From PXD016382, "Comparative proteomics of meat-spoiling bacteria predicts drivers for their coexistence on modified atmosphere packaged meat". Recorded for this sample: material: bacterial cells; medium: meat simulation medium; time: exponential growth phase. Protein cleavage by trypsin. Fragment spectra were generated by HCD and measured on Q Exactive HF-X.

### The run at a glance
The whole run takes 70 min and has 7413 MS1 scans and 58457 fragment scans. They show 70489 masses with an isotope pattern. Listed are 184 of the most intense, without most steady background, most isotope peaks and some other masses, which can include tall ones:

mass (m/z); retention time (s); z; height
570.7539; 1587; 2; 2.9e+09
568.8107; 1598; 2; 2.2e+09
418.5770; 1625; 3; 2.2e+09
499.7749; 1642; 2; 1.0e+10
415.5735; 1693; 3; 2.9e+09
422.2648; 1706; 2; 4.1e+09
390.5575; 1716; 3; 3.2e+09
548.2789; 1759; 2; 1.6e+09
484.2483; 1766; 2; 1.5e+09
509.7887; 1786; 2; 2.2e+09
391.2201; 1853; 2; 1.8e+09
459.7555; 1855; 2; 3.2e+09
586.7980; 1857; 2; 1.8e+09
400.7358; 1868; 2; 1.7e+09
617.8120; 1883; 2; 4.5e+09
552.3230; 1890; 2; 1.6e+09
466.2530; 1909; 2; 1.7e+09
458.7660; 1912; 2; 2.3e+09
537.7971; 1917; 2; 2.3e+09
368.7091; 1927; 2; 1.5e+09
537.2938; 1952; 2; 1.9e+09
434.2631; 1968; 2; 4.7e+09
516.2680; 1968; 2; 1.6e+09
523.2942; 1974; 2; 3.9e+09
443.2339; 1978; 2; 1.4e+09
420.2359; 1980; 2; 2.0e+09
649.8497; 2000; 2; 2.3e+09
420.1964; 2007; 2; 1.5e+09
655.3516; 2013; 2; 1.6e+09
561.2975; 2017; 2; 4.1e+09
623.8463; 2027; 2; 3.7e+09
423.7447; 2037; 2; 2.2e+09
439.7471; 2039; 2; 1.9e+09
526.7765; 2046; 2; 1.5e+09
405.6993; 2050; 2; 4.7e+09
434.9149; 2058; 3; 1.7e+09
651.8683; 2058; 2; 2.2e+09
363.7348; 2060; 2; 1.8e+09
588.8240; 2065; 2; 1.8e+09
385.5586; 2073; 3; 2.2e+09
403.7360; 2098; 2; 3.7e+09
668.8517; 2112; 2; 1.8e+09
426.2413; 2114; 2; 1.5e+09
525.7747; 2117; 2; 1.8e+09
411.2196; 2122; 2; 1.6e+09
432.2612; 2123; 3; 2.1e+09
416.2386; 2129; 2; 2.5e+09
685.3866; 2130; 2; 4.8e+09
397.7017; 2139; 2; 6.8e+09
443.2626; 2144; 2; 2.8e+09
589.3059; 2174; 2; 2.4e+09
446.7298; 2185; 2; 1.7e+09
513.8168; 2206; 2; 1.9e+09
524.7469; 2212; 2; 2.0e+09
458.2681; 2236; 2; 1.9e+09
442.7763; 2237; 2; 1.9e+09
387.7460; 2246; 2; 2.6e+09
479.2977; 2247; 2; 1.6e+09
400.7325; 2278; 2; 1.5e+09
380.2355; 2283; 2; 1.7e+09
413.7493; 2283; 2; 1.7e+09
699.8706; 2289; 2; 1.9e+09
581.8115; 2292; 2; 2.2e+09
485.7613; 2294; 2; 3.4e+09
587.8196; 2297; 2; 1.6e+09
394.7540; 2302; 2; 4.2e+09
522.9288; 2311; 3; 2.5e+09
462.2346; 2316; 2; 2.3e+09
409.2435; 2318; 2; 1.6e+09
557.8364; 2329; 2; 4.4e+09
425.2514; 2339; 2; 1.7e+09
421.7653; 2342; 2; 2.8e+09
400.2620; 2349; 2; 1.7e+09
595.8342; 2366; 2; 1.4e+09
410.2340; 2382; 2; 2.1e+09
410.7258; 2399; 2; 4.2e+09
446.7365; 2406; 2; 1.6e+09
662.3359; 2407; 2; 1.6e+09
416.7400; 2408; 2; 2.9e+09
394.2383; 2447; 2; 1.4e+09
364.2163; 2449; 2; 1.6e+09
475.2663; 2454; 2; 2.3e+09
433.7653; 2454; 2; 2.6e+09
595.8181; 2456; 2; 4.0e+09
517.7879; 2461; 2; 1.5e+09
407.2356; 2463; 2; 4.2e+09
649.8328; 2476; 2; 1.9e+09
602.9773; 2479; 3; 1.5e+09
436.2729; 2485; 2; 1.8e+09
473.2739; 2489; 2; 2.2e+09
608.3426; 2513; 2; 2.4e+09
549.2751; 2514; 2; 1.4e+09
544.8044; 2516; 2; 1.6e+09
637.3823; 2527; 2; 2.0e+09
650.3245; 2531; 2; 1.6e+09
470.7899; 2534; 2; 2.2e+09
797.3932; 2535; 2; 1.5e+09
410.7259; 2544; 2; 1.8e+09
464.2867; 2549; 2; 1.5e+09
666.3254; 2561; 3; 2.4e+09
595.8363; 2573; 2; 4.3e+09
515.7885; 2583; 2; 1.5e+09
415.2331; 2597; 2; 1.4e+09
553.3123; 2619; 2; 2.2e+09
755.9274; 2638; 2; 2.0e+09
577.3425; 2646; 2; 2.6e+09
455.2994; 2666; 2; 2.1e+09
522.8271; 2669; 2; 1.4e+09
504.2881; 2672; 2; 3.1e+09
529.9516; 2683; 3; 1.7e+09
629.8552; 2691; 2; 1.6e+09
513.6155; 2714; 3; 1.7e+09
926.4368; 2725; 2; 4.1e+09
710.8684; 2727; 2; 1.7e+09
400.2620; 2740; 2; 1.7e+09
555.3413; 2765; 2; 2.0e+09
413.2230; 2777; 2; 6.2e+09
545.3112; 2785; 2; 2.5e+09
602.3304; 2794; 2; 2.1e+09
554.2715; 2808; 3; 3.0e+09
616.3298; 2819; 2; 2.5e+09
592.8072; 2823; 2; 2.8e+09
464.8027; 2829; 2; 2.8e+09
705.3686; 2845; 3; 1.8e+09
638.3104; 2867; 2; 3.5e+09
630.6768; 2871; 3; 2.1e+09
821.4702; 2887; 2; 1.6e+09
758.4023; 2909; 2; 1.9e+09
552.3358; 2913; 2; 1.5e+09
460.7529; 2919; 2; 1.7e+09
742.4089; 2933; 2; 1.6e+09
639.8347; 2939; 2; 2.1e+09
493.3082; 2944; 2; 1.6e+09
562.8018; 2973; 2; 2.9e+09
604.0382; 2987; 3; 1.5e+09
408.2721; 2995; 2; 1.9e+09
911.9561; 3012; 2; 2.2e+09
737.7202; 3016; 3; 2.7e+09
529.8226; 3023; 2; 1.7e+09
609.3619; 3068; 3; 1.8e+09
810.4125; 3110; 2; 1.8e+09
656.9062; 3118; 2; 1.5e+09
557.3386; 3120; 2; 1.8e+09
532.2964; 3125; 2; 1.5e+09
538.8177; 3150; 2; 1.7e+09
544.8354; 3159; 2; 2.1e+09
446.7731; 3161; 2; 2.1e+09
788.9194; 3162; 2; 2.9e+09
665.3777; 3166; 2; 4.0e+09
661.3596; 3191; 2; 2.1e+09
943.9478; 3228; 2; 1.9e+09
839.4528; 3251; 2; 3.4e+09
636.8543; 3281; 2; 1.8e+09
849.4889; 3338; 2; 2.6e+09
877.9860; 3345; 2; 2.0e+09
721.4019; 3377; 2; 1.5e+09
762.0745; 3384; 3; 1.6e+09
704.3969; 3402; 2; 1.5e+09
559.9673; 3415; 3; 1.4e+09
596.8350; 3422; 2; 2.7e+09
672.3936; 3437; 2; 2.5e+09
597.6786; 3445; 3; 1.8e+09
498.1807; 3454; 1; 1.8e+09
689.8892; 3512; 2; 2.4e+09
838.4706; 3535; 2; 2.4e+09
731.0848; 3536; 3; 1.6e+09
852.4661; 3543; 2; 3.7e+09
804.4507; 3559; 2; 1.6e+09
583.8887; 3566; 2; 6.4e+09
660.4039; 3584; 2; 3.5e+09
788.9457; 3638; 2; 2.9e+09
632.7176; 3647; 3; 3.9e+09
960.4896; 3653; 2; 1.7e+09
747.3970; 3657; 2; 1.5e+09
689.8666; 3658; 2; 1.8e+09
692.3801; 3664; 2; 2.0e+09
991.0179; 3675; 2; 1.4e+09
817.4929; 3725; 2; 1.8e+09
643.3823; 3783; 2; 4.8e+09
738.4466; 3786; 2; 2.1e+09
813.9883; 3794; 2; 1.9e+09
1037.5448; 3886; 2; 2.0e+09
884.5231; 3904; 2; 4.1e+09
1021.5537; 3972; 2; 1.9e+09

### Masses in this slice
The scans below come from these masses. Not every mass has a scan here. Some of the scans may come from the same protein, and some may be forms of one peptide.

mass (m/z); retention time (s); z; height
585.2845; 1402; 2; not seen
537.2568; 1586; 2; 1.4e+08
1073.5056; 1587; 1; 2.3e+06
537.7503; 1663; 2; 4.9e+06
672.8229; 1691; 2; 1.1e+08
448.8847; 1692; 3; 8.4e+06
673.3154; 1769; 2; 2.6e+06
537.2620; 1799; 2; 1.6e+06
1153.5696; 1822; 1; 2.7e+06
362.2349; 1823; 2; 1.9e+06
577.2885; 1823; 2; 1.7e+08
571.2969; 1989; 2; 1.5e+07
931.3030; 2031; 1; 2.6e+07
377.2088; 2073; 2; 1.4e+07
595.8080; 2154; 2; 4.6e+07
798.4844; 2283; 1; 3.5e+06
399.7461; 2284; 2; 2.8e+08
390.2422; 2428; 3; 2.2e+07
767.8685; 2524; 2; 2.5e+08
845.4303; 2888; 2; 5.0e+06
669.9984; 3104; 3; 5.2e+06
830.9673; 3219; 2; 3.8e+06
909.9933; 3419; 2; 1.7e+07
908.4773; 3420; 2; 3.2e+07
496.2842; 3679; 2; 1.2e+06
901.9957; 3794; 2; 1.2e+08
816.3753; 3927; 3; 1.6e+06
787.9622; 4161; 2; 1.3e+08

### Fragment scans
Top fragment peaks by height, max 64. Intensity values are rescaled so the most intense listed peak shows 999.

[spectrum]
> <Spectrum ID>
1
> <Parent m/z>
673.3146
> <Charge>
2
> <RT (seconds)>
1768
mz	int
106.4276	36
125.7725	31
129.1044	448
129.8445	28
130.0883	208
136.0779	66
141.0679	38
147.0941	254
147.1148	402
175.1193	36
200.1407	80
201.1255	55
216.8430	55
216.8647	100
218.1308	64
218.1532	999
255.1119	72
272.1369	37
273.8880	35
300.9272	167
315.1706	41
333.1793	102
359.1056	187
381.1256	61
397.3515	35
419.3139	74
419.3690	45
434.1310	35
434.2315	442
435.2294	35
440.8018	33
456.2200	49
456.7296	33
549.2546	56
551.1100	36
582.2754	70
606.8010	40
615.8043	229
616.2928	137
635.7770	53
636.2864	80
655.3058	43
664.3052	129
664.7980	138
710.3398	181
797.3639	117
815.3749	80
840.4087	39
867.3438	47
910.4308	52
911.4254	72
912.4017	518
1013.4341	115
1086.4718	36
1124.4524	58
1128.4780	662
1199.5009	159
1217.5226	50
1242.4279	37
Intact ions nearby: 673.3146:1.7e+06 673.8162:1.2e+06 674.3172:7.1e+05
Matched peaks:
147.11 → y1 +K
218.15 → y2 +A
333.18 → y3 +D
434.23 → y4 +T
549.25 → y5 +N(+0.98)
636.29 → y6 +S
911.43 → y8 +FQ
456.22 → y8 2+
615.80 → y10 2+ +RY
272.14 → b2 +DR
582.28 → b4 +YF
710.34 → b5 +Q
797.36 → b6 +S
912.40 → b7 +N(+0.98)
1013.43 → b8 +T
1128.48 → b9 +D
1199.50 → b10 +A
129.10 → y1-H2O
130.09 → y1-NH3
200.14 → y2-H2O
201.13 → y2-NH3
315.17 → y3-H2O
606.80 → y10-H2O 2+
255.11 → b2-NH3
664.31 → p-H2O 2+
664.80 → p-NH3 2+
136.08 → imm(Y)
Best match: DRYFQSN(+0.98)TDAK
Assignment confidence: 99%
Runners-up: none in contention

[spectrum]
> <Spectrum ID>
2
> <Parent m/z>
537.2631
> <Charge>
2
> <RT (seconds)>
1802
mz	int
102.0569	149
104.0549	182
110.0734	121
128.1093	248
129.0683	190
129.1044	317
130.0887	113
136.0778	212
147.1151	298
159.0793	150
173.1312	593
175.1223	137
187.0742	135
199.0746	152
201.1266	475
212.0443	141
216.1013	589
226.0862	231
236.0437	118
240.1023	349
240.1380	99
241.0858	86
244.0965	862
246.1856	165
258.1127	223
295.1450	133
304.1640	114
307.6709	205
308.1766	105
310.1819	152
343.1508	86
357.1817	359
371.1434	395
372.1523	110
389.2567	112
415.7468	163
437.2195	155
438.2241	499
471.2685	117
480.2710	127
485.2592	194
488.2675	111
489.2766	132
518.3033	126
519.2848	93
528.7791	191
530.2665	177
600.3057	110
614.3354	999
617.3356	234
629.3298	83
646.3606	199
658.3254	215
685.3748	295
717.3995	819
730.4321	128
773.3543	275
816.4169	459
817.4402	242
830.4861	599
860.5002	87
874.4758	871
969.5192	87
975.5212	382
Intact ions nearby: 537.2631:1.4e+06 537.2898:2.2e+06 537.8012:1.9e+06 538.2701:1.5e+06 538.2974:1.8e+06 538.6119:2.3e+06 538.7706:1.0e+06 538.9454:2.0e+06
Matched peaks: no ion series assigned
Best match: no peptide assigned

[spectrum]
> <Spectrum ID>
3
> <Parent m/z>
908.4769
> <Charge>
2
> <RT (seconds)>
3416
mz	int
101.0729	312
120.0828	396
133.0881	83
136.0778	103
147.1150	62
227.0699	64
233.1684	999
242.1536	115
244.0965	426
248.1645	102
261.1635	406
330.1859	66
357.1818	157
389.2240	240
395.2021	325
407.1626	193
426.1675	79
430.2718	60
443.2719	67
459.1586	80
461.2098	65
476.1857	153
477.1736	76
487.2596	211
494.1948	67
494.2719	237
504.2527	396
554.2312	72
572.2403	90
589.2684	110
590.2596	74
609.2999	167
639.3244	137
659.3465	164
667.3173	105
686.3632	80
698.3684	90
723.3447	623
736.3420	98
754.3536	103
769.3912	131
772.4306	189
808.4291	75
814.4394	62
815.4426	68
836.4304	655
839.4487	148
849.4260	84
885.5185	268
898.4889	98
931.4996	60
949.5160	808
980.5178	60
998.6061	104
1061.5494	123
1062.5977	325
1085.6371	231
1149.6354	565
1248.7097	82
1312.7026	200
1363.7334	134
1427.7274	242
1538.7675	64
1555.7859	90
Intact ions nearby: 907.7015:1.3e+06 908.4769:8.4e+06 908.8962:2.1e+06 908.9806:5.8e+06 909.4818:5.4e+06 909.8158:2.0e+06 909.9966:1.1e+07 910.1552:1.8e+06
Matched peaks:
147.12 → y1 +K
248.16 → y2 +T
395.20 → y3 +M(+15.99)
494.27 → y4 +V
609.30 → y5 +D
723.34 → y6 +N
836.43 → y7 +I
949.52 → y8 +L
1062.60 → y9 +I
1149.64 → y10 +S
1312.70 → y11 +Y
1427.73 → y12 +D
1555.79 → y13 +Q
261.16 → b2 +FI
389.22 → b3 +Q
504.25 → b4 +D
667.32 → b5 +Y
754.35 → b6 +S
980.52 → b8 +IL
430.27 → y4-CH4SO
659.35 → y6-CH4SO
772.43 → y7-CH4SO
885.52 → y8-CH4SO
931.50 → y8-H2O
998.61 → y9-CH4SO
1085.64 → y10-CH4SO
1248.71 → y11-CH4SO
1363.73 → y12-CH4SO
1538.77 → y13-NH3
769.39 → y13-H2O 2+
736.34 → b6-H2O
849.43 → b7-H2O
233.17 → a2
639.32 → a5
242.15 → int. IQ
244.10 → int. QD
357.18 → int. IQD
407.16 → int. QDY
476.19 → int. NDVM(+15.99)
494.19 → int. QDYS
101.07 → imm(Q)
120.08 → imm(F)
136.08 → imm(Y)
Best match: FIQDYSILINDVM(+15.99)TK
Assignment confidence: 99%
Runners-up: none in contention

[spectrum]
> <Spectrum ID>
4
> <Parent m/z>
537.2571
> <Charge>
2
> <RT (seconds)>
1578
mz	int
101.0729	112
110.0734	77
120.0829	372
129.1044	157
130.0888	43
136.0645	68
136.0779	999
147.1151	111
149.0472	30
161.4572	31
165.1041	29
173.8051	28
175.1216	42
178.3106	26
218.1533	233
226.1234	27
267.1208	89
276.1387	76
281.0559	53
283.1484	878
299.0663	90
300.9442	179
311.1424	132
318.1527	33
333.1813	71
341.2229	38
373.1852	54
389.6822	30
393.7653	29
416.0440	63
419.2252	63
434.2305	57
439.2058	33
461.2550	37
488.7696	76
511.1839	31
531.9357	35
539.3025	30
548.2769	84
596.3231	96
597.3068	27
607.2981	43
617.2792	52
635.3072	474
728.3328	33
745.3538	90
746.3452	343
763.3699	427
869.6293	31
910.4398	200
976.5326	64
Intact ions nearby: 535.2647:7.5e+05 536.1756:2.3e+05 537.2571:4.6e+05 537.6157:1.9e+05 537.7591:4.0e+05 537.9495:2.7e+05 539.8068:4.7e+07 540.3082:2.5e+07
Against scan 1, the neutral mass is about 272.12 Da lighter. Shared peaks include that scan's y1, y2, y3 and y4.
Matched peaks:
147.12 → y1 +K
218.15 → y2 +A
333.18 → y3 +D
434.23 → y4 +T
548.28 → y5 +N
635.31 → y6 +S
763.37 → y7 +Q
910.44 → y8 +F
311.14 → b2 +YF
439.21 → b3 +Q
129.10 → y1-H2O
130.09 → y1-NH3
745.35 → y7-H2O
746.35 → y7-NH3
373.19 → y7-H2O 2+
283.15 → a2
276.14 → int. FQ
101.07 → imm(Q)
120.08 → imm(F)
136.08 → imm(Y)
Best match: YFQSNTDAK
Assignment confidence: 99%
Runners-up: none in contention

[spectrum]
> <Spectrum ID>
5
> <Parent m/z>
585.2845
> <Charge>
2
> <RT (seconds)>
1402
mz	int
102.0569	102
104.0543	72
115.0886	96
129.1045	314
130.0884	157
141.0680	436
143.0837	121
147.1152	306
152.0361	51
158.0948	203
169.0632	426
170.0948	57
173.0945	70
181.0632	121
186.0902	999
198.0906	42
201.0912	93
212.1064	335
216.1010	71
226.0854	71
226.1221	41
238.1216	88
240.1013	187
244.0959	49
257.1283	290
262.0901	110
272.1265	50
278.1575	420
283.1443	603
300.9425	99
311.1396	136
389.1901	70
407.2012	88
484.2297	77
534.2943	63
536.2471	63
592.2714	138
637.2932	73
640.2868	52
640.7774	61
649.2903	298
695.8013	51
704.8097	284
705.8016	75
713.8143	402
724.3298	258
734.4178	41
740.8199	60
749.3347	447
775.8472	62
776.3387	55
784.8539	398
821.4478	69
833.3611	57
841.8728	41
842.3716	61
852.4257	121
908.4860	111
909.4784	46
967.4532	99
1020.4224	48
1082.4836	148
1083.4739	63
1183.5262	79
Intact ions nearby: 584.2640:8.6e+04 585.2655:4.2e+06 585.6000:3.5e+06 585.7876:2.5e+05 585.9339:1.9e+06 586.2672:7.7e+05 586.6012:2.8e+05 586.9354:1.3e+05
Matched peaks:
147.12 → y1 +K
534.29 → y5
734.42 → y7 +TV
821.45 → y8 +S
908.49 → y9 +S
262.09 → b2 +NM(+15.99)
129.10 → y1-H2O
130.09 → y1-NH3
198.09 → b2-CH4SO
104.05 → imm(M)
Best match: NM(+15.99)SSTVSNSVK
Assignment confidence: 90%
Runners-up: none in contention

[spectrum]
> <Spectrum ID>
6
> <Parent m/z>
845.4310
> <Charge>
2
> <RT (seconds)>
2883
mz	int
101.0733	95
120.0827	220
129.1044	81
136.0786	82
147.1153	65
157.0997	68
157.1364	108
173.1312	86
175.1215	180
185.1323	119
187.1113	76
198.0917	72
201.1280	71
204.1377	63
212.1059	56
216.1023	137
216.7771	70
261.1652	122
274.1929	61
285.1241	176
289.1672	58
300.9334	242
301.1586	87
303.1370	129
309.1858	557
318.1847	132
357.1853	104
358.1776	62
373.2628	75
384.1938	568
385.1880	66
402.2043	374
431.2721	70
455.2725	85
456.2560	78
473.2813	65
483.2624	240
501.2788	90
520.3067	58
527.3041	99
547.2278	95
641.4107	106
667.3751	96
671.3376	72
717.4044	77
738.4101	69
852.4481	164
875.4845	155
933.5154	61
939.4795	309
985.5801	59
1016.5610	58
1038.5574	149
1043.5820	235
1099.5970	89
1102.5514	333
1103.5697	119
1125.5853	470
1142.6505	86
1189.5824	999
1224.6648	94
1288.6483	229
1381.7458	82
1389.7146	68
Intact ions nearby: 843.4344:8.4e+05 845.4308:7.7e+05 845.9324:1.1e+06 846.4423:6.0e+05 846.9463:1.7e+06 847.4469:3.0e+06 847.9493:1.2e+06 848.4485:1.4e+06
Matched peaks:
175.12 → y1 +R
274.19 → y2 +V
373.26 → y3 +V
520.31 → y4 +M(+15.99)
667.38 → y5 +F
738.41 → y6 +A
852.45 → y7 +N
939.48 → y8 +S
1102.55 → y9 +Y
1189.58 → y10 +S
1288.65 → y11 +V
1389.71 → y12 +T
187.11 → b2 +VS
301.16 → b3 +N
402.20 → b4 +T
501.28 → b5 +V
875.48 → y8-CH4SO
1038.56 → y9-CH4SO
1125.59 → y10-CH4SO
384.19 → b4-H2O
483.26 → b5-H2O
473.28 → a5
173.13 → int. TV-CO
198.09 → int. NT-H2O
201.13 → int. TV
216.10 → int. NT
285.12 → int. SNT-H2O
303.14 → int. SNT
120.08 → imm(F)
136.08 → imm(Y)
Best match: VSNTVSYSNAFM(+15.99)VVR
Assignment confidence: 99%
Runners-up: none in contention

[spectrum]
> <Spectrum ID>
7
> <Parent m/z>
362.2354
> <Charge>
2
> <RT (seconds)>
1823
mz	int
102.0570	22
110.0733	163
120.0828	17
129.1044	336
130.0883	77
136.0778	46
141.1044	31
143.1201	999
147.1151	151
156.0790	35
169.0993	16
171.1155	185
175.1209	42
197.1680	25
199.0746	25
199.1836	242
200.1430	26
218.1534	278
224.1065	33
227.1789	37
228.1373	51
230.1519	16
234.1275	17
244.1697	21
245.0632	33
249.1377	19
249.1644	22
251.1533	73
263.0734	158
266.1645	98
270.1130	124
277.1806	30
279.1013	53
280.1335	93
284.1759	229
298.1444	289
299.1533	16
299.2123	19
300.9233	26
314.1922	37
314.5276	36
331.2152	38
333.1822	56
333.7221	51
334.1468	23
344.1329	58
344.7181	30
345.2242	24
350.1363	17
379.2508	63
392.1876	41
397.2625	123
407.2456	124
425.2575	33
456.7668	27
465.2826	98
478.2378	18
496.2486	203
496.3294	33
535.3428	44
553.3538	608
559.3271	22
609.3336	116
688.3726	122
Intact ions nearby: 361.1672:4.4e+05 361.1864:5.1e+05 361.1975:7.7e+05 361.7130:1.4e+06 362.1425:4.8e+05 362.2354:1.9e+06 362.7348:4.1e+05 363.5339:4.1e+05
Matched peaks:
147.12 → y1 +K
284.18 → y2 +H
397.26 → y3 +I
496.33 → y4 +V
553.35 → y5 +G
277.18 → y5 2+
333.72 → y6 2+ +L
171.12 → b2 +GL
228.14 → b3 +G
129.10 → y1-H2O
130.09 → y1-NH3
266.16 → y2-H2O
379.25 → y3-H2O
143.12 → a2
200.14 → a3
251.15 → int. IH
407.25 → int. GVIH
110.07 → imm(H)
Best match: GLGVIHK
Assignment confidence: 99%
Runners-up: none in contention

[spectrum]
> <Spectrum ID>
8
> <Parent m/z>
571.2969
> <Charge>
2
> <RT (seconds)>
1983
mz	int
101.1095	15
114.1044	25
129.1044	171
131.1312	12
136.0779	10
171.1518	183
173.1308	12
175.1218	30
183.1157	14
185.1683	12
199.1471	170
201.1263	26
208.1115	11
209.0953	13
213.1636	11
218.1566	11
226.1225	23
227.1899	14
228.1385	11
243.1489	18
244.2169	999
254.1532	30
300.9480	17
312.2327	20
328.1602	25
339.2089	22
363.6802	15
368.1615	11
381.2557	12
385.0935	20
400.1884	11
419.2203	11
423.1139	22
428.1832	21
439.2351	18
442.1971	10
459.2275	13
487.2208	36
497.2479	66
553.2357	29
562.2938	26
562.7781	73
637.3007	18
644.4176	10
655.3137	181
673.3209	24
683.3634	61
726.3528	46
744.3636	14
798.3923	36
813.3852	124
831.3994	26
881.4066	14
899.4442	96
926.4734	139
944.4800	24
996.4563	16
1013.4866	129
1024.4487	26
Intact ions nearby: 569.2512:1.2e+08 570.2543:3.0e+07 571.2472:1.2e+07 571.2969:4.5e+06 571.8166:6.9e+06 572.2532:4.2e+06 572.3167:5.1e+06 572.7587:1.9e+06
Matched peaks:
175.12 → y1 +R
439.24 → y3 +TY
683.36 → y5 +LM
798.39 → y6 +D
899.44 → y7 +T
1013.49 → y8 +N
243.15 → b2 +KN
459.23 → b4 +TD
996.46 → y8-NH3
226.12 → b2-NH3
442.20 → b4-NH3
101.11 → a1
562.29 → p-H2O 2+
562.78 → p-NH3 2+
136.08 → imm(Y)
Best match: KNTDLMTYR
Assignment confidence: 99%
Runners-up: none in contention

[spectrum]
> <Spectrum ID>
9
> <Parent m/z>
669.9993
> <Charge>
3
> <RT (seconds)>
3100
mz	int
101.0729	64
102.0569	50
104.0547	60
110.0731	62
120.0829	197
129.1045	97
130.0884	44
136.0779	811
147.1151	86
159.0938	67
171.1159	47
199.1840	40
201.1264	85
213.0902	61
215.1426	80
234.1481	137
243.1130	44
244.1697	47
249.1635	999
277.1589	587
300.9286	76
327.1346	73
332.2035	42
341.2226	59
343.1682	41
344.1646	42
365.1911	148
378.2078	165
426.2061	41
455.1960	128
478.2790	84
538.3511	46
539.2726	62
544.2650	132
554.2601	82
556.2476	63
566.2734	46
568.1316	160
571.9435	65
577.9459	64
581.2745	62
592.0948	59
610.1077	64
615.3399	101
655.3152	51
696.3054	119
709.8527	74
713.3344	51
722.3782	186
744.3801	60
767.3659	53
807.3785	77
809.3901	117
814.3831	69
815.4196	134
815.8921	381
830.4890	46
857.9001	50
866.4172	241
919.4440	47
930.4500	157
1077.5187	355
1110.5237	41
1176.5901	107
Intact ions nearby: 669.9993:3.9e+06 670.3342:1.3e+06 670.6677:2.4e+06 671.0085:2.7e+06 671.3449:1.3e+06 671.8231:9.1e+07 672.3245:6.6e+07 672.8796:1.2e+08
Matched peaks:
147.12 → y1 +K
234.15 → y2 +S
365.19 → y3 +M
478.28 → y4 +L
615.34 → y5 +H
744.38 → y6 +E
815.42 → y7 +A
930.45 → y8 +D
1077.52 → y9 +F
1176.59 → y10 +V
709.85 → y12 2+ +NQ
767.37 → y13 2+ +D
815.89 → y14 2+ +P
544.27 → y14 3+
866.42 → y15 2+ +T
577.95 → y15 3+
277.16 → b2 +YL
378.21 → b3 +T
129.10 → y1-H2O
130.09 → y1-NH3
807.38 → y14-NH3 2+
857.90 → y15-NH3 2+
814.38 → b7-H2O
249.16 → a2
213.09 → int. PD
215.14 → int. LT
243.11 → int. NQ
327.13 → int. PDN
455.20 → int. PDNQ
101.07 → imm(Q)
102.06 → imm(E)
104.05 → imm(M)
110.07 → imm(H)
120.08 → imm(F)
136.08 → imm(Y)
Best match: YLTPDNQVFDAEHLMSK
Assignment confidence: 99%
Runners-up: none in contention

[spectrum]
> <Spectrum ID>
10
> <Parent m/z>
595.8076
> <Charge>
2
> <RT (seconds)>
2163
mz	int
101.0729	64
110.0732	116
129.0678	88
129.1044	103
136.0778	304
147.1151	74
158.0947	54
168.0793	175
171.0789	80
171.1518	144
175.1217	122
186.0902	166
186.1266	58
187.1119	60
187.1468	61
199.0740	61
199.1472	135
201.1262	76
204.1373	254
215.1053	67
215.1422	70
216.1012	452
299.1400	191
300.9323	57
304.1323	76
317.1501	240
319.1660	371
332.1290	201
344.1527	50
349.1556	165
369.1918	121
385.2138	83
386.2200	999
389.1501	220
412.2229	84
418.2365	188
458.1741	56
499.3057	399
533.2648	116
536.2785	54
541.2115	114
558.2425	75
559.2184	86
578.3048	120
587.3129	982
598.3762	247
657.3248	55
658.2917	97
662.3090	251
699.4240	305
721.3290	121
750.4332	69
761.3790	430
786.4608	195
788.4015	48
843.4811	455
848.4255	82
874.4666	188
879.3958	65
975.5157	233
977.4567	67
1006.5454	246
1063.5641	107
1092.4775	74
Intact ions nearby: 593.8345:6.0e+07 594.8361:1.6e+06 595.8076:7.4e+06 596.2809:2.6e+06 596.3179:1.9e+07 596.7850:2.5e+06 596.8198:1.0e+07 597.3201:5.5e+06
Matched peaks:
147.12 → y1 +K
204.14 → y2 +G
319.17 → y3 +N(+0.98)
418.24 → y4 +V
533.26 → y5 +D
662.31 → y6 +E
761.38 → y7 +V
874.47 → y8 +L
975.52 → y9 +T
216.10 → b2 +TN
317.15 → b3 +T
129.10 → y1-H2O
186.13 → y2-H2O
187.11 → y2-NH3
536.28 → y10-H2O 2+
199.07 → b2-NH3
299.14 → b3-H2O
412.22 → b4-H2O
344.15 → int. VED
Best match: TNTLVEDVN(+0.98)GK
Assignment confidence: 99%
Runners-up: none in contention

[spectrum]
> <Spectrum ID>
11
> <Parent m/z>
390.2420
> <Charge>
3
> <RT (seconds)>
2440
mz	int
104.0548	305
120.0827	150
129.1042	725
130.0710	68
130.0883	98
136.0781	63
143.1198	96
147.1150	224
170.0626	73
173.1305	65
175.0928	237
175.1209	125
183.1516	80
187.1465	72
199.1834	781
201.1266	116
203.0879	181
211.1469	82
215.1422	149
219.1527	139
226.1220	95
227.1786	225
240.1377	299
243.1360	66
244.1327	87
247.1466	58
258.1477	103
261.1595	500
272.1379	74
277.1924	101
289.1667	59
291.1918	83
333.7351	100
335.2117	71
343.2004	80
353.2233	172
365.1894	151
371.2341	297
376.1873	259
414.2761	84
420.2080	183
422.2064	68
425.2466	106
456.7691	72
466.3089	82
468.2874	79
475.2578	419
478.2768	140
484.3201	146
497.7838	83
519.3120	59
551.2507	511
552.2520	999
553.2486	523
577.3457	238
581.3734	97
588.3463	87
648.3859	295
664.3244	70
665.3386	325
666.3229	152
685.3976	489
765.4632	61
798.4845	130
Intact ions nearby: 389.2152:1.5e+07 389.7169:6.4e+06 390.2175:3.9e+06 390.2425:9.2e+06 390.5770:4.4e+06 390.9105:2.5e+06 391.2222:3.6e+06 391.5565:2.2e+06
Matched peaks:
147.12 → y1 +K
261.16 → y2 +N
376.19 → y3 +D
475.26 → y4 +V
588.35 → y5 +L
685.40 → y6 +P
343.20 → y6 2+
798.48 → y7 +L
243.14 → b2 +IE
371.23 → b3 +K
484.32 → b4 +L
581.37 → b5 +P
291.19 → b5 2+
129.10 → y1-H2O
130.09 → y1-NH3
244.13 → y2-NH3
519.31 → y9-H2O 2+
353.22 → b3-H2O
466.31 → b4-H2O
215.14 → a2
425.25 → int. PLVD
468.29 → int. EKLP
Best match: IEKLPLVDNK
Assignment confidence: 99%
Runners-up: none in contention

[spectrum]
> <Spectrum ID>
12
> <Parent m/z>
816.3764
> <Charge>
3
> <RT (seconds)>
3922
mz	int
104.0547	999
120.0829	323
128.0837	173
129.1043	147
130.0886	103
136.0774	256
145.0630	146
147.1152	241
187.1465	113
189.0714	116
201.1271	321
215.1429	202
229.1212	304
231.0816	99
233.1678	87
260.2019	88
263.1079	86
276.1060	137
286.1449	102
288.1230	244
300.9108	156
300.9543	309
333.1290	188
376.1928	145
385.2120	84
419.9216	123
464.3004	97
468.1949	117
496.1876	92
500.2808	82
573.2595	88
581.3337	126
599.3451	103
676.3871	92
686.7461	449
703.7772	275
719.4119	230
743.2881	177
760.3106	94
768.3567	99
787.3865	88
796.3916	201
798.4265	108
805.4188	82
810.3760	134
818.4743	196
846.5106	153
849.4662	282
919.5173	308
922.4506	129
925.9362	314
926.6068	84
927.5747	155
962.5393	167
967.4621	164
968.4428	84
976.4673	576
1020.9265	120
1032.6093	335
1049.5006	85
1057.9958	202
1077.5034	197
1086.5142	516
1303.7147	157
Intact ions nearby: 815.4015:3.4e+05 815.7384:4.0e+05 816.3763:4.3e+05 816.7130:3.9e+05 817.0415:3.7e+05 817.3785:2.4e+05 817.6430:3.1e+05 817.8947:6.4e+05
Matched peaks:
147.12 → y1 +K
260.20 → y2 +I
849.47 → y7
962.54 → y8 +I
796.39 → y13 2+
925.94 → y16 2+ +GSD
976.47 → y17 2+ +T
1058.00 → y18 2+ +Y
1086.51 → y19 2+ +G
768.36 → y20 3+ +M
145.06 → b2 +SG
276.11 → b3 +M
333.13 → b4 +G
496.19 → b5 +Y
129.10 → y1-H2O
130.09 → y1-NH3
787.39 → y13-H2O 2+
967.46 → y17-H2O 2+
1049.50 → y18-NH3 2+
1077.50 → y19-H2O 2+
468.19 → a5
810.38 → p-H2O 3+
189.07 → int. GM
201.13 → int. SI
104.05 → imm(M)
120.08 → imm(F)
136.08 → imm(Y)
Best match: SGMGYTGSDSIYDLIENAQFIK with a calcium ion in place of two protons (+37.947 Da); the site is not settled
Assignment confidence: 40%
Runners-up: none in contention

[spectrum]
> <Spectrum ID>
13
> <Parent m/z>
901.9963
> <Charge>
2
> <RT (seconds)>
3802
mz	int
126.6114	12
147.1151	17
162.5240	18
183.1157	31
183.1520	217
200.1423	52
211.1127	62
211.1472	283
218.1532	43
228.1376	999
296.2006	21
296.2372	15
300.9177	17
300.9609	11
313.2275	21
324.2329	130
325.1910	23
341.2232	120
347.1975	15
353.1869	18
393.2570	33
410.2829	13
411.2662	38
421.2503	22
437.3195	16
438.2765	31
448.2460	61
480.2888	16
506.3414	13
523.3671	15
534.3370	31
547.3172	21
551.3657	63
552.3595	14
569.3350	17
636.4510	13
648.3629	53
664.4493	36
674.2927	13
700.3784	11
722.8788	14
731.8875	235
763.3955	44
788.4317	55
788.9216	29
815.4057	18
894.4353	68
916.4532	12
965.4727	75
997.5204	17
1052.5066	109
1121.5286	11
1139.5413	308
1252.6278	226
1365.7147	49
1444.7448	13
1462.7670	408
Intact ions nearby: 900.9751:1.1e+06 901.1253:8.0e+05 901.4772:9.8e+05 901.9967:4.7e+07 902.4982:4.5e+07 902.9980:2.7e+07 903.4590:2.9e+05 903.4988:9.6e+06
Matched peaks:
147.12 → y1 +K
218.15 → y2 +A
347.20 → y3 +E
448.25 → y4 +T
547.32 → y5 +V
648.36 → y6 +T
763.40 → y7 +D
894.44 → y8 +M
965.47 → y9 +A
1052.51 → y10 +S
1139.54 → y11 +S
1252.63 → y12 +I
1365.71 → y13 +I
1462.77 → y14 +P
731.89 → y14 2+
788.43 → y15 2+ +I
228.14 → b2 +LN
341.22 → b3 +I
438.28 → b4 +P
551.37 → b5 +I
664.45 → b6 +I
1121.53 → y11-H2O
1444.74 → y14-H2O
722.88 → y14-H2O 2+
211.11 → b2-NH3
421.25 → b4-NH3
534.34 → b5-NH3
200.14 → a2
313.23 → a3
410.28 → a4
523.37 → a5
636.45 → a6
183.15 → int. IP-CO
211.15 → int. IP
324.23 → int. IPI
325.19 → int. NIP
411.27 → int. PIIS
437.32 → int. IPII
569.34 → int. PIISSA
Best match: LNIPIISSAMDTVTEAK
Assignment confidence: 99%
Runners-up: none in contention

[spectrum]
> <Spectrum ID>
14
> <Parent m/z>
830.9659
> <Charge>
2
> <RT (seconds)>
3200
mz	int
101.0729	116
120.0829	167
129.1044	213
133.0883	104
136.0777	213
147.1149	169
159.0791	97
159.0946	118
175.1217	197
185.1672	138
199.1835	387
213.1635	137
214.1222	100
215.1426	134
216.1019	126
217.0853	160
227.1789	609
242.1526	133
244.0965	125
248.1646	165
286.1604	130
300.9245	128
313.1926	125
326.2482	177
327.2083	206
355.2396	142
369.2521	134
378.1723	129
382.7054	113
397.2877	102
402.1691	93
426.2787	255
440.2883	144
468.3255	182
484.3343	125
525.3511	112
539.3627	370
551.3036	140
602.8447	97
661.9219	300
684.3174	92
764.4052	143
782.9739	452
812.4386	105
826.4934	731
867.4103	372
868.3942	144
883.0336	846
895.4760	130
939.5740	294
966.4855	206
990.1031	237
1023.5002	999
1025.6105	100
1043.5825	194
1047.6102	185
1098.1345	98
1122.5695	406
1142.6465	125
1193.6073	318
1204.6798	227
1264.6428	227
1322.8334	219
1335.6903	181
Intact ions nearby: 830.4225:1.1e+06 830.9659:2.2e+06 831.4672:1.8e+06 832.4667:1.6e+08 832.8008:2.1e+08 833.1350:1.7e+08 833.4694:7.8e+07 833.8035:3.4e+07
Matched peaks:
175.12 → y1 +R
551.30 → y4 +TFQ
867.41 → y7 +SND
966.49 → y8 +V
1023.50 → y9 +G
1122.57 → y10 +V
1193.61 → y11 +A
1264.64 → y12 +A
1335.69 → y13 +A
227.18 → b2 +LL
326.25 → b3 +V
397.29 → b4 +A
468.33 → b5 +A
539.36 → b6 +A
199.18 → a2
214.12 → int. AAA
242.15 → int. VAA
313.19 → int. VAAA
327.21 → int. AVGV
355.24 → int. LVAA
101.07 → imm(Q)
120.08 → imm(F)
Best match: LLVAAAVGVSNDTFQR
Assignment confidence: 99%
Runners-up: none in contention

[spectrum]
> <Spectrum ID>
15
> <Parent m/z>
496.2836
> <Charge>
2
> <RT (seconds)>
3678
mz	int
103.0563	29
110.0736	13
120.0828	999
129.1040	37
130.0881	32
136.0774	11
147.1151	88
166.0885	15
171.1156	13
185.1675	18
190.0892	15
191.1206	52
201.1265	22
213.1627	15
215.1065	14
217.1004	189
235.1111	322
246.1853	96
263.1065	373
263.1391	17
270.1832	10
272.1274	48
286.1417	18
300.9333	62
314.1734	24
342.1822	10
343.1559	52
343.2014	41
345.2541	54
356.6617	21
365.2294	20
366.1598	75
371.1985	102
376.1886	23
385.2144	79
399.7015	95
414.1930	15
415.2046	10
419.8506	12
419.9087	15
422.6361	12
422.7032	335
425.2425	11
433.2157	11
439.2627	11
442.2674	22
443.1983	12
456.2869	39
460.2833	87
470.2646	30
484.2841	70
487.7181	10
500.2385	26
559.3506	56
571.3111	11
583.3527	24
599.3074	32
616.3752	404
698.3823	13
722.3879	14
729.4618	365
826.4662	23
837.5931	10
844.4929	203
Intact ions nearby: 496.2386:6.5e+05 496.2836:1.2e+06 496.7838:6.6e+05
Matched peaks:
147.12 → y1 +K
246.19 → y2 +V
345.25 → y3 +V
460.28 → y4 +D
559.35 → y5 +V
616.38 → y6 +G
729.46 → y7 +L
365.23 → y7 2+
844.49 → y8 +D
263.11 → b2 +FD
376.19 → b3 +L
433.22 → b4 +G
129.10 → y1-H2O
130.09 → y1-NH3
442.27 → y4-H2O
415.20 → b4-H2O
235.11 → a2
171.12 → int. LG
215.11 → int. VD
270.18 → int. LGV
272.13 → int. GVD
286.14 → int. DLG
314.17 → int. VDV
371.20 → int. GVDV
385.21 → int. DLGV
120.08 → imm(F)
Best match: FDLGVDVVK
Assignment confidence: 99%
Runners-up: none in contention

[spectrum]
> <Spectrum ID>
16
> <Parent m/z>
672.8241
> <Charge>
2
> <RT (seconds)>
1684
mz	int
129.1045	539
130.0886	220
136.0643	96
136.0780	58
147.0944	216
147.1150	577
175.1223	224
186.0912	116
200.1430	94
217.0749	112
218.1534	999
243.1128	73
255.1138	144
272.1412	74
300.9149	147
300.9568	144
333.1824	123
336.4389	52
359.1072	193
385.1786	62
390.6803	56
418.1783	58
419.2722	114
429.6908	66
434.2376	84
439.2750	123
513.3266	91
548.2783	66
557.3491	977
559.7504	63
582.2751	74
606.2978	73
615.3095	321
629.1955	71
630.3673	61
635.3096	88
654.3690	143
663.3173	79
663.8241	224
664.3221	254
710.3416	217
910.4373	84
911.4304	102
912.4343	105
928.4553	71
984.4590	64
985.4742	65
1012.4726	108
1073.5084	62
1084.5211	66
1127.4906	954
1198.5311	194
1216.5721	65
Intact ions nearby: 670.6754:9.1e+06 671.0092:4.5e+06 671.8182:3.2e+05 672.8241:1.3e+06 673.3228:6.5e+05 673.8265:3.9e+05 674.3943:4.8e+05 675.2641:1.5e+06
Against scan 1, this peptide measures about 0.98 Da lighter. Shared peaks include scan 1's b2, b4, b5, y1, y2 and y3. Shifted by that mass: that scan's b8 to 1012.47, b9 to 1127.49, b10 to 1198.53, y5 to 548.28, y6 to 635.31.
Matched peaks:
147.12 → y1 +K
218.15 → y2 +A
333.18 → y3 +D
548.28 → y5 +NT
635.31 → y6 +S
910.44 → y8 +FQ
1073.51 → y9 +Y
615.31 → y10 2+ +R
272.14 → b2 +DR
582.28 → b4 +YF
710.34 → b5 +Q
1012.47 → b8 +SNT
1127.49 → b9 +D
1198.53 → b10 +A
129.10 → y1-H2O
130.09 → y1-NH3
200.14 → y2-H2O
606.30 → y10-H2O 2+
255.11 → b2-NH3
418.18 → b3-NH3
663.82 → p-H2O 2+
136.08 → imm(Y)
664.32 → p-H2O 2+ isotope
Best match: DRYFQSNTDAK
Assignment confidence: 99%
Runners-up: none in contention

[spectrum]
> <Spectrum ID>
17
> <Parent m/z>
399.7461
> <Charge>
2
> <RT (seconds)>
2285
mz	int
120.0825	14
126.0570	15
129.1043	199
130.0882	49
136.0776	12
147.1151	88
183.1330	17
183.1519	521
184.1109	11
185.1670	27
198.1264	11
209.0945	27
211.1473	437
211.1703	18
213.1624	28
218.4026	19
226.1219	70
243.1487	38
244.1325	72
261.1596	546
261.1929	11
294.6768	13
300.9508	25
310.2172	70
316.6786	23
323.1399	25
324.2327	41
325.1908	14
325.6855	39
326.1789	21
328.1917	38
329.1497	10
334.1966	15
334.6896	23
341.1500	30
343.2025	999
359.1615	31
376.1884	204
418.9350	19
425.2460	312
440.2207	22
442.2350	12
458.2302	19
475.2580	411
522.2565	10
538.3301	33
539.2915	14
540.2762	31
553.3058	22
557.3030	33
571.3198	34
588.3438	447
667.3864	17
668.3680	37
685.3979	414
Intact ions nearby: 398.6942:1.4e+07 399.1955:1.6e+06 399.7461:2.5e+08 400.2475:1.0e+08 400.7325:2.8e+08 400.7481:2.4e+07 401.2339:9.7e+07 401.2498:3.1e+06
Against scan 11, the neutral mass is about 370.23 Da lighter. The peaks in common include scan 11's y1, y2, y3, y4, y5, y6 and y6 2+. Shifted by that mass: that scan's b5 to 211.15 (b2 here).
Matched peaks:
147.12 → y1 +K
261.16 → y2 +N
376.19 → y3 +D
475.26 → y4 +V
588.34 → y5 +L
294.68 → y5 2+
685.40 → y6 +P
343.20 → y6 2+
211.15 → b2 +LP
324.23 → b3 +L
538.33 → b5 +VD
129.10 → y1-H2O
130.09 → y1-NH3
243.15 → y2-H2O
244.13 → y2-NH3
359.16 → y3-NH3
458.23 → y4-NH3
571.32 → y5-NH3
667.39 → y6-H2O
668.37 → y6-NH3
334.20 → y6-H2O 2+
334.69 → y6-NH3 2+
183.15 → a2
185.17 → int. LV-CO
213.16 → int. LV
310.22 → int. PLV
328.19 → int. LVD
329.15 → int. VDN
425.25 → int. PLVD
442.24 → int. LVDN
539.29 → int. PLVDN
Best match: LPLVDNK
Assignment confidence: 99%
Runners-up: none in contention

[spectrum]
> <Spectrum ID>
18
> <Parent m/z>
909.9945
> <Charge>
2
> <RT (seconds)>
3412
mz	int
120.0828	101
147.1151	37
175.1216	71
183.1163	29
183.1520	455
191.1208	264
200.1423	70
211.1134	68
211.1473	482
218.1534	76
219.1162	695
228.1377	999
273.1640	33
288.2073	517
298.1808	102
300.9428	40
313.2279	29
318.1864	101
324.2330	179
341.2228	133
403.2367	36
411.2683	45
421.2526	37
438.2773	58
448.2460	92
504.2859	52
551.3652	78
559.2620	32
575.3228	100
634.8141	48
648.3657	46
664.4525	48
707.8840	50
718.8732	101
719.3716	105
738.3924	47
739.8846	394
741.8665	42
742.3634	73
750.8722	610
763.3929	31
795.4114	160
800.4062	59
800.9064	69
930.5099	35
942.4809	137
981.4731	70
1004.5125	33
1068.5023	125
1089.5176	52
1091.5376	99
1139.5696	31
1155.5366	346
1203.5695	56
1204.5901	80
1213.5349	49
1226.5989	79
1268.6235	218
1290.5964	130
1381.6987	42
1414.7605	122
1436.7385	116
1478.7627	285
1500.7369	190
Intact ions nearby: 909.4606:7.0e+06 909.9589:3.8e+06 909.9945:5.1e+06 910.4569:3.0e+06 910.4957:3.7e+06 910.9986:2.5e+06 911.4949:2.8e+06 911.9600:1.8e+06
Against scan 13, the neutral mass is about 16.00 Da heavier. The peaks in common include that scan's b4, b5, b6, y1, y2, y4, y6 and y7. Shifted by that mass: that scan's y9 to 981.47, y10 to 1068.50, y11 to 1155.54, y12 to 1268.62, y13 to 1381.70.
Matched peaks:
147.12 → y1 +K
218.15 → y2 +A
448.25 → y4 +TE
648.37 → y6 +TV
763.39 → y7 +D
981.47 → y9 +AM(+15.99)
1068.50 → y10 +S
1155.54 → y11 +S
1268.62 → y12 +I
634.81 → y12 2+
1381.70 → y13 +I
1478.76 → y14 +P
739.88 → y14 2+
228.14 → b2 +LN
341.22 → b3 +I
438.28 → b4 +P
551.37 → b5 +I
664.45 → b6 +I
1091.54 → y11-CH4SO
1414.76 → y14-CH4SO
707.88 → y14-CH4SO 2+
211.11 → b2-NH3
421.25 → b4-NH3
200.14 → a2
313.23 → a3
324.23 → int. IPI
411.27 → int. PIIS
Best match: LNIPIISSAM(+15.99)DTVTEAK
Assignment confidence: 99%
Runners-up: none in contention

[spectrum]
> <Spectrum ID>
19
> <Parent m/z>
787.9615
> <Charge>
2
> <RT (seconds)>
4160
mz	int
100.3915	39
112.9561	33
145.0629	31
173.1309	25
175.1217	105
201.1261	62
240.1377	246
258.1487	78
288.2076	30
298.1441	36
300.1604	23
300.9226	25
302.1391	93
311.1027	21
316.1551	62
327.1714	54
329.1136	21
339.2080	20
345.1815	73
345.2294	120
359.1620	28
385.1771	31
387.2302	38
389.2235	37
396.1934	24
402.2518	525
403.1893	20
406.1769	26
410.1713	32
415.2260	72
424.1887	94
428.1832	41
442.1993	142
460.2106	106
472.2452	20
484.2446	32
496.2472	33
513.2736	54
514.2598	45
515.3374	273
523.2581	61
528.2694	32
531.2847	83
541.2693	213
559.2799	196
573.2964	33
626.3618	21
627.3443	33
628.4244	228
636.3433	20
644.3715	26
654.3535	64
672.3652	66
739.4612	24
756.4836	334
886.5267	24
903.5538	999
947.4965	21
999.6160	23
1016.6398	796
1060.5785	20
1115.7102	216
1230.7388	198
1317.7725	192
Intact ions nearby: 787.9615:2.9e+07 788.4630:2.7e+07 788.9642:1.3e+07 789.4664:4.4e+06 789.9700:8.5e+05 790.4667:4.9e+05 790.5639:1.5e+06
Matched peaks:
175.12 → y1 +R
288.21 → y2 +L
345.23 → y3 +G
402.25 → y4 +G
515.34 → y5 +I
628.42 → y6 +L
756.48 → y7 +Q
903.55 → y8 +F
1016.64 → y9 +I
1115.71 → y10 +V
1230.74 → y11 +D
1317.77 → y12 +S
145.06 → b2 +GS
258.15 → b3 +L
345.18 → b4 +S
460.21 → b5 +D
559.28 → b6 +V
672.37 → b7 +I
947.50 → b9 +FQ
1060.58 → b10 +L
739.46 → y7-NH3
886.53 → y8-NH3
999.62 → y9-NH3
240.14 → b3-H2O
327.17 → b4-H2O
442.20 → b5-H2O
541.27 → b6-H2O
654.35 → b7-H2O
531.28 → a6
644.37 → a7
173.13 → int. SL-CO
201.13 → int. SL
298.14 → int. LSD-H2O
302.14 → int. SDV
316.16 → int. LSD
389.22 → int. IFQ
403.19 → int. SLSD
415.23 → int. LSDV
Best match: GSLSDVIFQLIGGLR
Assignment confidence: 99%
Runners-up: none in contention

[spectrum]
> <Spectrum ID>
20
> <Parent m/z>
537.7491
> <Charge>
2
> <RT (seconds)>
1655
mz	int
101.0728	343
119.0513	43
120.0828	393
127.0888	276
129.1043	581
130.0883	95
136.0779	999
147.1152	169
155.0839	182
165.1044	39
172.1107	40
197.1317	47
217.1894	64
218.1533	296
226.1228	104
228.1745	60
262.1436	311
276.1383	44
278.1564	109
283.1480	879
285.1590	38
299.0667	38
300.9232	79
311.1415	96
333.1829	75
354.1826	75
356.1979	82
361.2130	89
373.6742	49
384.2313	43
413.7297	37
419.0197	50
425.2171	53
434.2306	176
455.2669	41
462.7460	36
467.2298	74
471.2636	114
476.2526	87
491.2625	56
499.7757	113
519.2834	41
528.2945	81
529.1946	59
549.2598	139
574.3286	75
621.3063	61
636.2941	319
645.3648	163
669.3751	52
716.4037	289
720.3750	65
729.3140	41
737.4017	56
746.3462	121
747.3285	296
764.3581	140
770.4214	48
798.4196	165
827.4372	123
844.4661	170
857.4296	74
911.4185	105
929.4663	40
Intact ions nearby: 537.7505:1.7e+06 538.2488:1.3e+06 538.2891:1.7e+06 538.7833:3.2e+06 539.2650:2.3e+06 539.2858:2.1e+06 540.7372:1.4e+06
Relative to scan 4, the neutral mass is about 0.98 Da heavier. Recurring here: scan 4's b2, y1, y2, y3 and y4. Moved by the same mass: that scan's y5 to 549.26, y6 to 636.29, y7 to 764.36, y8 to 911.42.
Matched peaks:
147.12 → y1 +K
218.15 → y2 +A
333.18 → y3 +D
434.23 → y4 +T
549.26 → y5 +N(+0.98)
636.29 → y6 +S
764.36 → y7 +Q
911.42 → y8 +F
311.14 → b2 +YF
129.10 → y1-H2O
130.09 → y1-NH3
746.35 → y7-H2O
747.33 → y7-NH3
373.67 → y7-H2O 2+
283.15 → a2
276.14 → int. FQ
101.07 → imm(Q)
120.08 → imm(F)
136.08 → imm(Y)
Best match: YFQSN(+0.98)TDAK
Assignment confidence: 99%
Runners-up: none in contention

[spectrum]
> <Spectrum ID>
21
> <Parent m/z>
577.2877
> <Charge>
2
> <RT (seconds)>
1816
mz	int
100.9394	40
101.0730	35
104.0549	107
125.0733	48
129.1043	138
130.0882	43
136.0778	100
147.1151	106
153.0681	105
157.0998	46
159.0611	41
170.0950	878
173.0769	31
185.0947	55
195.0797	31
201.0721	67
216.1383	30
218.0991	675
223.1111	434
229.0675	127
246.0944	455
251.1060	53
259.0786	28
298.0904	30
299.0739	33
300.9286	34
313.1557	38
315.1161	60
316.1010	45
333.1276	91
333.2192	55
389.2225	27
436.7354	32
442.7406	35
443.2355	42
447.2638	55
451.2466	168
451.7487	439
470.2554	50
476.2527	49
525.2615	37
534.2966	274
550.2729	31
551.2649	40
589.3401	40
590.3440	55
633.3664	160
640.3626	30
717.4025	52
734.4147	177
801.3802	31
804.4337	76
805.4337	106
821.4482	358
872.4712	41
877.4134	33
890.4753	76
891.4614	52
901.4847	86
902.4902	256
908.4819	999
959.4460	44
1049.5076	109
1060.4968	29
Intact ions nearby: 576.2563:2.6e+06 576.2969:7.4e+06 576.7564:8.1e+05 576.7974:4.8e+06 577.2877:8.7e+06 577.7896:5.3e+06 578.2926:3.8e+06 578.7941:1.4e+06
Compared with scan 5, this peptide measures about 15.99 Da lighter. Shared peaks include scan 5's y1, y5, y7, y8 and y9. Moved by the same mass: that scan's b2 to 246.09.
Matched peaks:
147.12 → y1 +K
333.22 → y3 +SV
447.26 → y4 +N
534.30 → y5 +S
633.37 → y6 +V
734.41 → y7 +T
821.45 → y8 +S
908.48 → y9 +S
246.09 → b2 +NM
333.13 → b3 +S
129.10 → y1-H2O
130.09 → y1-NH3
890.48 → y9-H2O
891.46 → y9-NH3
229.07 → b2-NH3
315.12 → b3-H2O
316.10 → b3-NH3
218.10 → a2
104.05 → imm(M)
Best match: NMSSTVSNSVK
Assignment confidence: 99%
Runners-up: none in contention

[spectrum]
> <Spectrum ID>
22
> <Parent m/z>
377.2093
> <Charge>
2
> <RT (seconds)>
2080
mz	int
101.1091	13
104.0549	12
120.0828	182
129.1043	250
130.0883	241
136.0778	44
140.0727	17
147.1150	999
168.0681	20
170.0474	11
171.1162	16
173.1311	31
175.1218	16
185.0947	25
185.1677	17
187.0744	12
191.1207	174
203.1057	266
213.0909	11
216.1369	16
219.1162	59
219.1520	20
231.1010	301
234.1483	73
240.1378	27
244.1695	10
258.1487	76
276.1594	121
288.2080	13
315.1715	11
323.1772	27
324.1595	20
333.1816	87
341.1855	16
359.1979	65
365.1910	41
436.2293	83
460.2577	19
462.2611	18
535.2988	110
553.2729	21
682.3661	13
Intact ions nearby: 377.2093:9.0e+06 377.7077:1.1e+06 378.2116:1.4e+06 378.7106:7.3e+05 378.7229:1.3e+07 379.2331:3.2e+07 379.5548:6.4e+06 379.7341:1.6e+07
Matched peaks:
147.12 → y1 +K
234.15 → y2 +S
365.19 → y3 +M
436.23 → y4 +A
535.30 → y5 +V
682.37 → y6 +F
219.12 → b2 +AF
129.10 → y1-H2O
130.09 → y1-NH3
216.14 → y2-H2O
191.12 → a2
171.12 → int. VA
101.11 → imm(K)
104.05 → imm(M)
120.08 → imm(F)
Best match: AFVAMSK
Assignment confidence: 99%
Runners-up: none in contention

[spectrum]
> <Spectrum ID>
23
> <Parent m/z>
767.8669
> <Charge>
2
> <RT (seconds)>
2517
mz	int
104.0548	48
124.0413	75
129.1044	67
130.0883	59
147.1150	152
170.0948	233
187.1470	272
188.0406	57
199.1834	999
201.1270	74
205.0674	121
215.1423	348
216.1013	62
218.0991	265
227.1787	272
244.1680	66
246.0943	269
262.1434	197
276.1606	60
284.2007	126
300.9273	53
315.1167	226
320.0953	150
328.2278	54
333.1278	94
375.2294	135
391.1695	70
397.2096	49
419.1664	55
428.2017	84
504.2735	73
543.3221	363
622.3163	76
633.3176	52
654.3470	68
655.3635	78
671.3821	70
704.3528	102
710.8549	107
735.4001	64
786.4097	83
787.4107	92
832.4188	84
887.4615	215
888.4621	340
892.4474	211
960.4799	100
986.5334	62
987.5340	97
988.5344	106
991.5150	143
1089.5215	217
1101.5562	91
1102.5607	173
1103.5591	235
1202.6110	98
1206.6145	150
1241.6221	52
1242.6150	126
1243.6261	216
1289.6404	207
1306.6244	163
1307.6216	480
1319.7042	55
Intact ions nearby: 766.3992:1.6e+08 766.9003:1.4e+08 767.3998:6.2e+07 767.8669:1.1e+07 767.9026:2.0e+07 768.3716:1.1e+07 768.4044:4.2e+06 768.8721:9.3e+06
Matched peaks:
147.12 → y1 +K
276.16 → y2 +E
375.23 → y3 +V
504.27 → y4 +E
633.32 → y5 +E
704.35 → y6 +A
832.42 → y7 +Q
960.48 → y8 +Q
1089.52 → y9 +E
1202.61 → y10 +I
1289.64 → y11 +S
246.09 → b2 +NM
333.13 → b3 +S
129.10 → y1-H2O
130.09 → y1-NH3
315.12 → b3-H2O
428.20 → b4-H2O
218.10 → a2
104.05 → imm(M)
Best match: NMSIEQQAEEVEK
Assignment confidence: 99%
Runners-up: none in contention
Probable co-eluting peptide: IIGM(+15.99)DVTDQPALDK/2 at m/z 766.40, with b2 227.18, y2 262.14, b3 284.20, y5 543.32, y6 671.38, y7 786.41, y8 887.46, y9 986.53, y10 1101.56

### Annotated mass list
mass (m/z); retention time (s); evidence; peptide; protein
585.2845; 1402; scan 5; NM(+15.99)SSTVSNSVK; DUF948 domain-containing protein (A0A1D2JX49)
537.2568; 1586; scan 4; YFQSNTDAK; guaB
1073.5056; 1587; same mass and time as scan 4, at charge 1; YFQSNTDAK; guaB
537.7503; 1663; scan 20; YFQSN(+0.98)TDAK; guaB
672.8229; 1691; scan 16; DRYFQSNTDAK; guaB
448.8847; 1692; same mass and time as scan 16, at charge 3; DRYFQSNTDAK; guaB
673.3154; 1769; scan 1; DRYFQSN(+0.98)TDAK; guaB
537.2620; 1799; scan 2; unknown; -
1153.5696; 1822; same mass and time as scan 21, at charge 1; NMSSTVSNSVK; DUF948 domain-containing protein (A0A1D2JX49)
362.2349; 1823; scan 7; GLGVIHK; guaB
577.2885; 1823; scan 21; NMSSTVSNSVK; DUF948 domain-containing protein (A0A1D2JX49)
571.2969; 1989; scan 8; KNTDLMTYR; mrnC
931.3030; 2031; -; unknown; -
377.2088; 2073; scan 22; AFVAMSK; DUF948 domain-containing protein (A0A1D2JX49)
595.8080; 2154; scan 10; TNTLVEDVN(+0.98)GK; DUF948 domain-containing protein (A0A1D2JX49)
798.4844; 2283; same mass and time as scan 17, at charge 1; LPLVDNK; guaB
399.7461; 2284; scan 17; LPLVDNK; guaB
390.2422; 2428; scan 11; IEKLPLVDNK; guaB
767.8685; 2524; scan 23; NMSIEQQAEEVEK; guaB
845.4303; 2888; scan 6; VSNTVSYSNAFM(+15.99)VVR; DUF948 domain-containing protein (A0A1D2JX49)
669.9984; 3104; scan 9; YLTPDNQVFDAEHLMSK; guaB
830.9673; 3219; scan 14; LLVAAAVGVSNDTFQR; guaB
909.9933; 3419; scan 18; LNIPIISSAM(+15.99)DTVTEAK; guaB
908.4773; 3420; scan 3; FIQDYSILINDVM(+15.99)TK; guaB
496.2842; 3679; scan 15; FDLGVDVVK; guaB
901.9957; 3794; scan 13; LNIPIISSAMDTVTEAK; guaB
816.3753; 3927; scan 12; SGMGYTGSDSIYDLIENAQFIK with a calcium ion in place of two protons (+37.947 Da) (unlocalised) (only a guess); guaB, if the peptide is right
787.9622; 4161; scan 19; GSLSDVIFQLIGGLR; guaB

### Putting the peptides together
- Scans 1, 3, 4, 7, 9, 11, 13, 14, 15, 16, 17, 18, 19, 20 and 23: 12 peptides of Inosine-5'-monophosphate dehydrogenase (guaB, A0A1D2KFH5). These scans cover residues 42-58, 68-87, 101-117, 145-159, 183-192, 221-236, 291-299, 403-413 and 428-442 of its 491 residues. Scan 12 may belong here too.
- Scans 5, 6, 10, 21 and 22: 4 peptides of DUF948 domain-containing protein (BTBSAS_200006, A0A1D2JX49). These scans cover residues 26-32, 62-72, 99-109 and 115-129 of its 142 residues.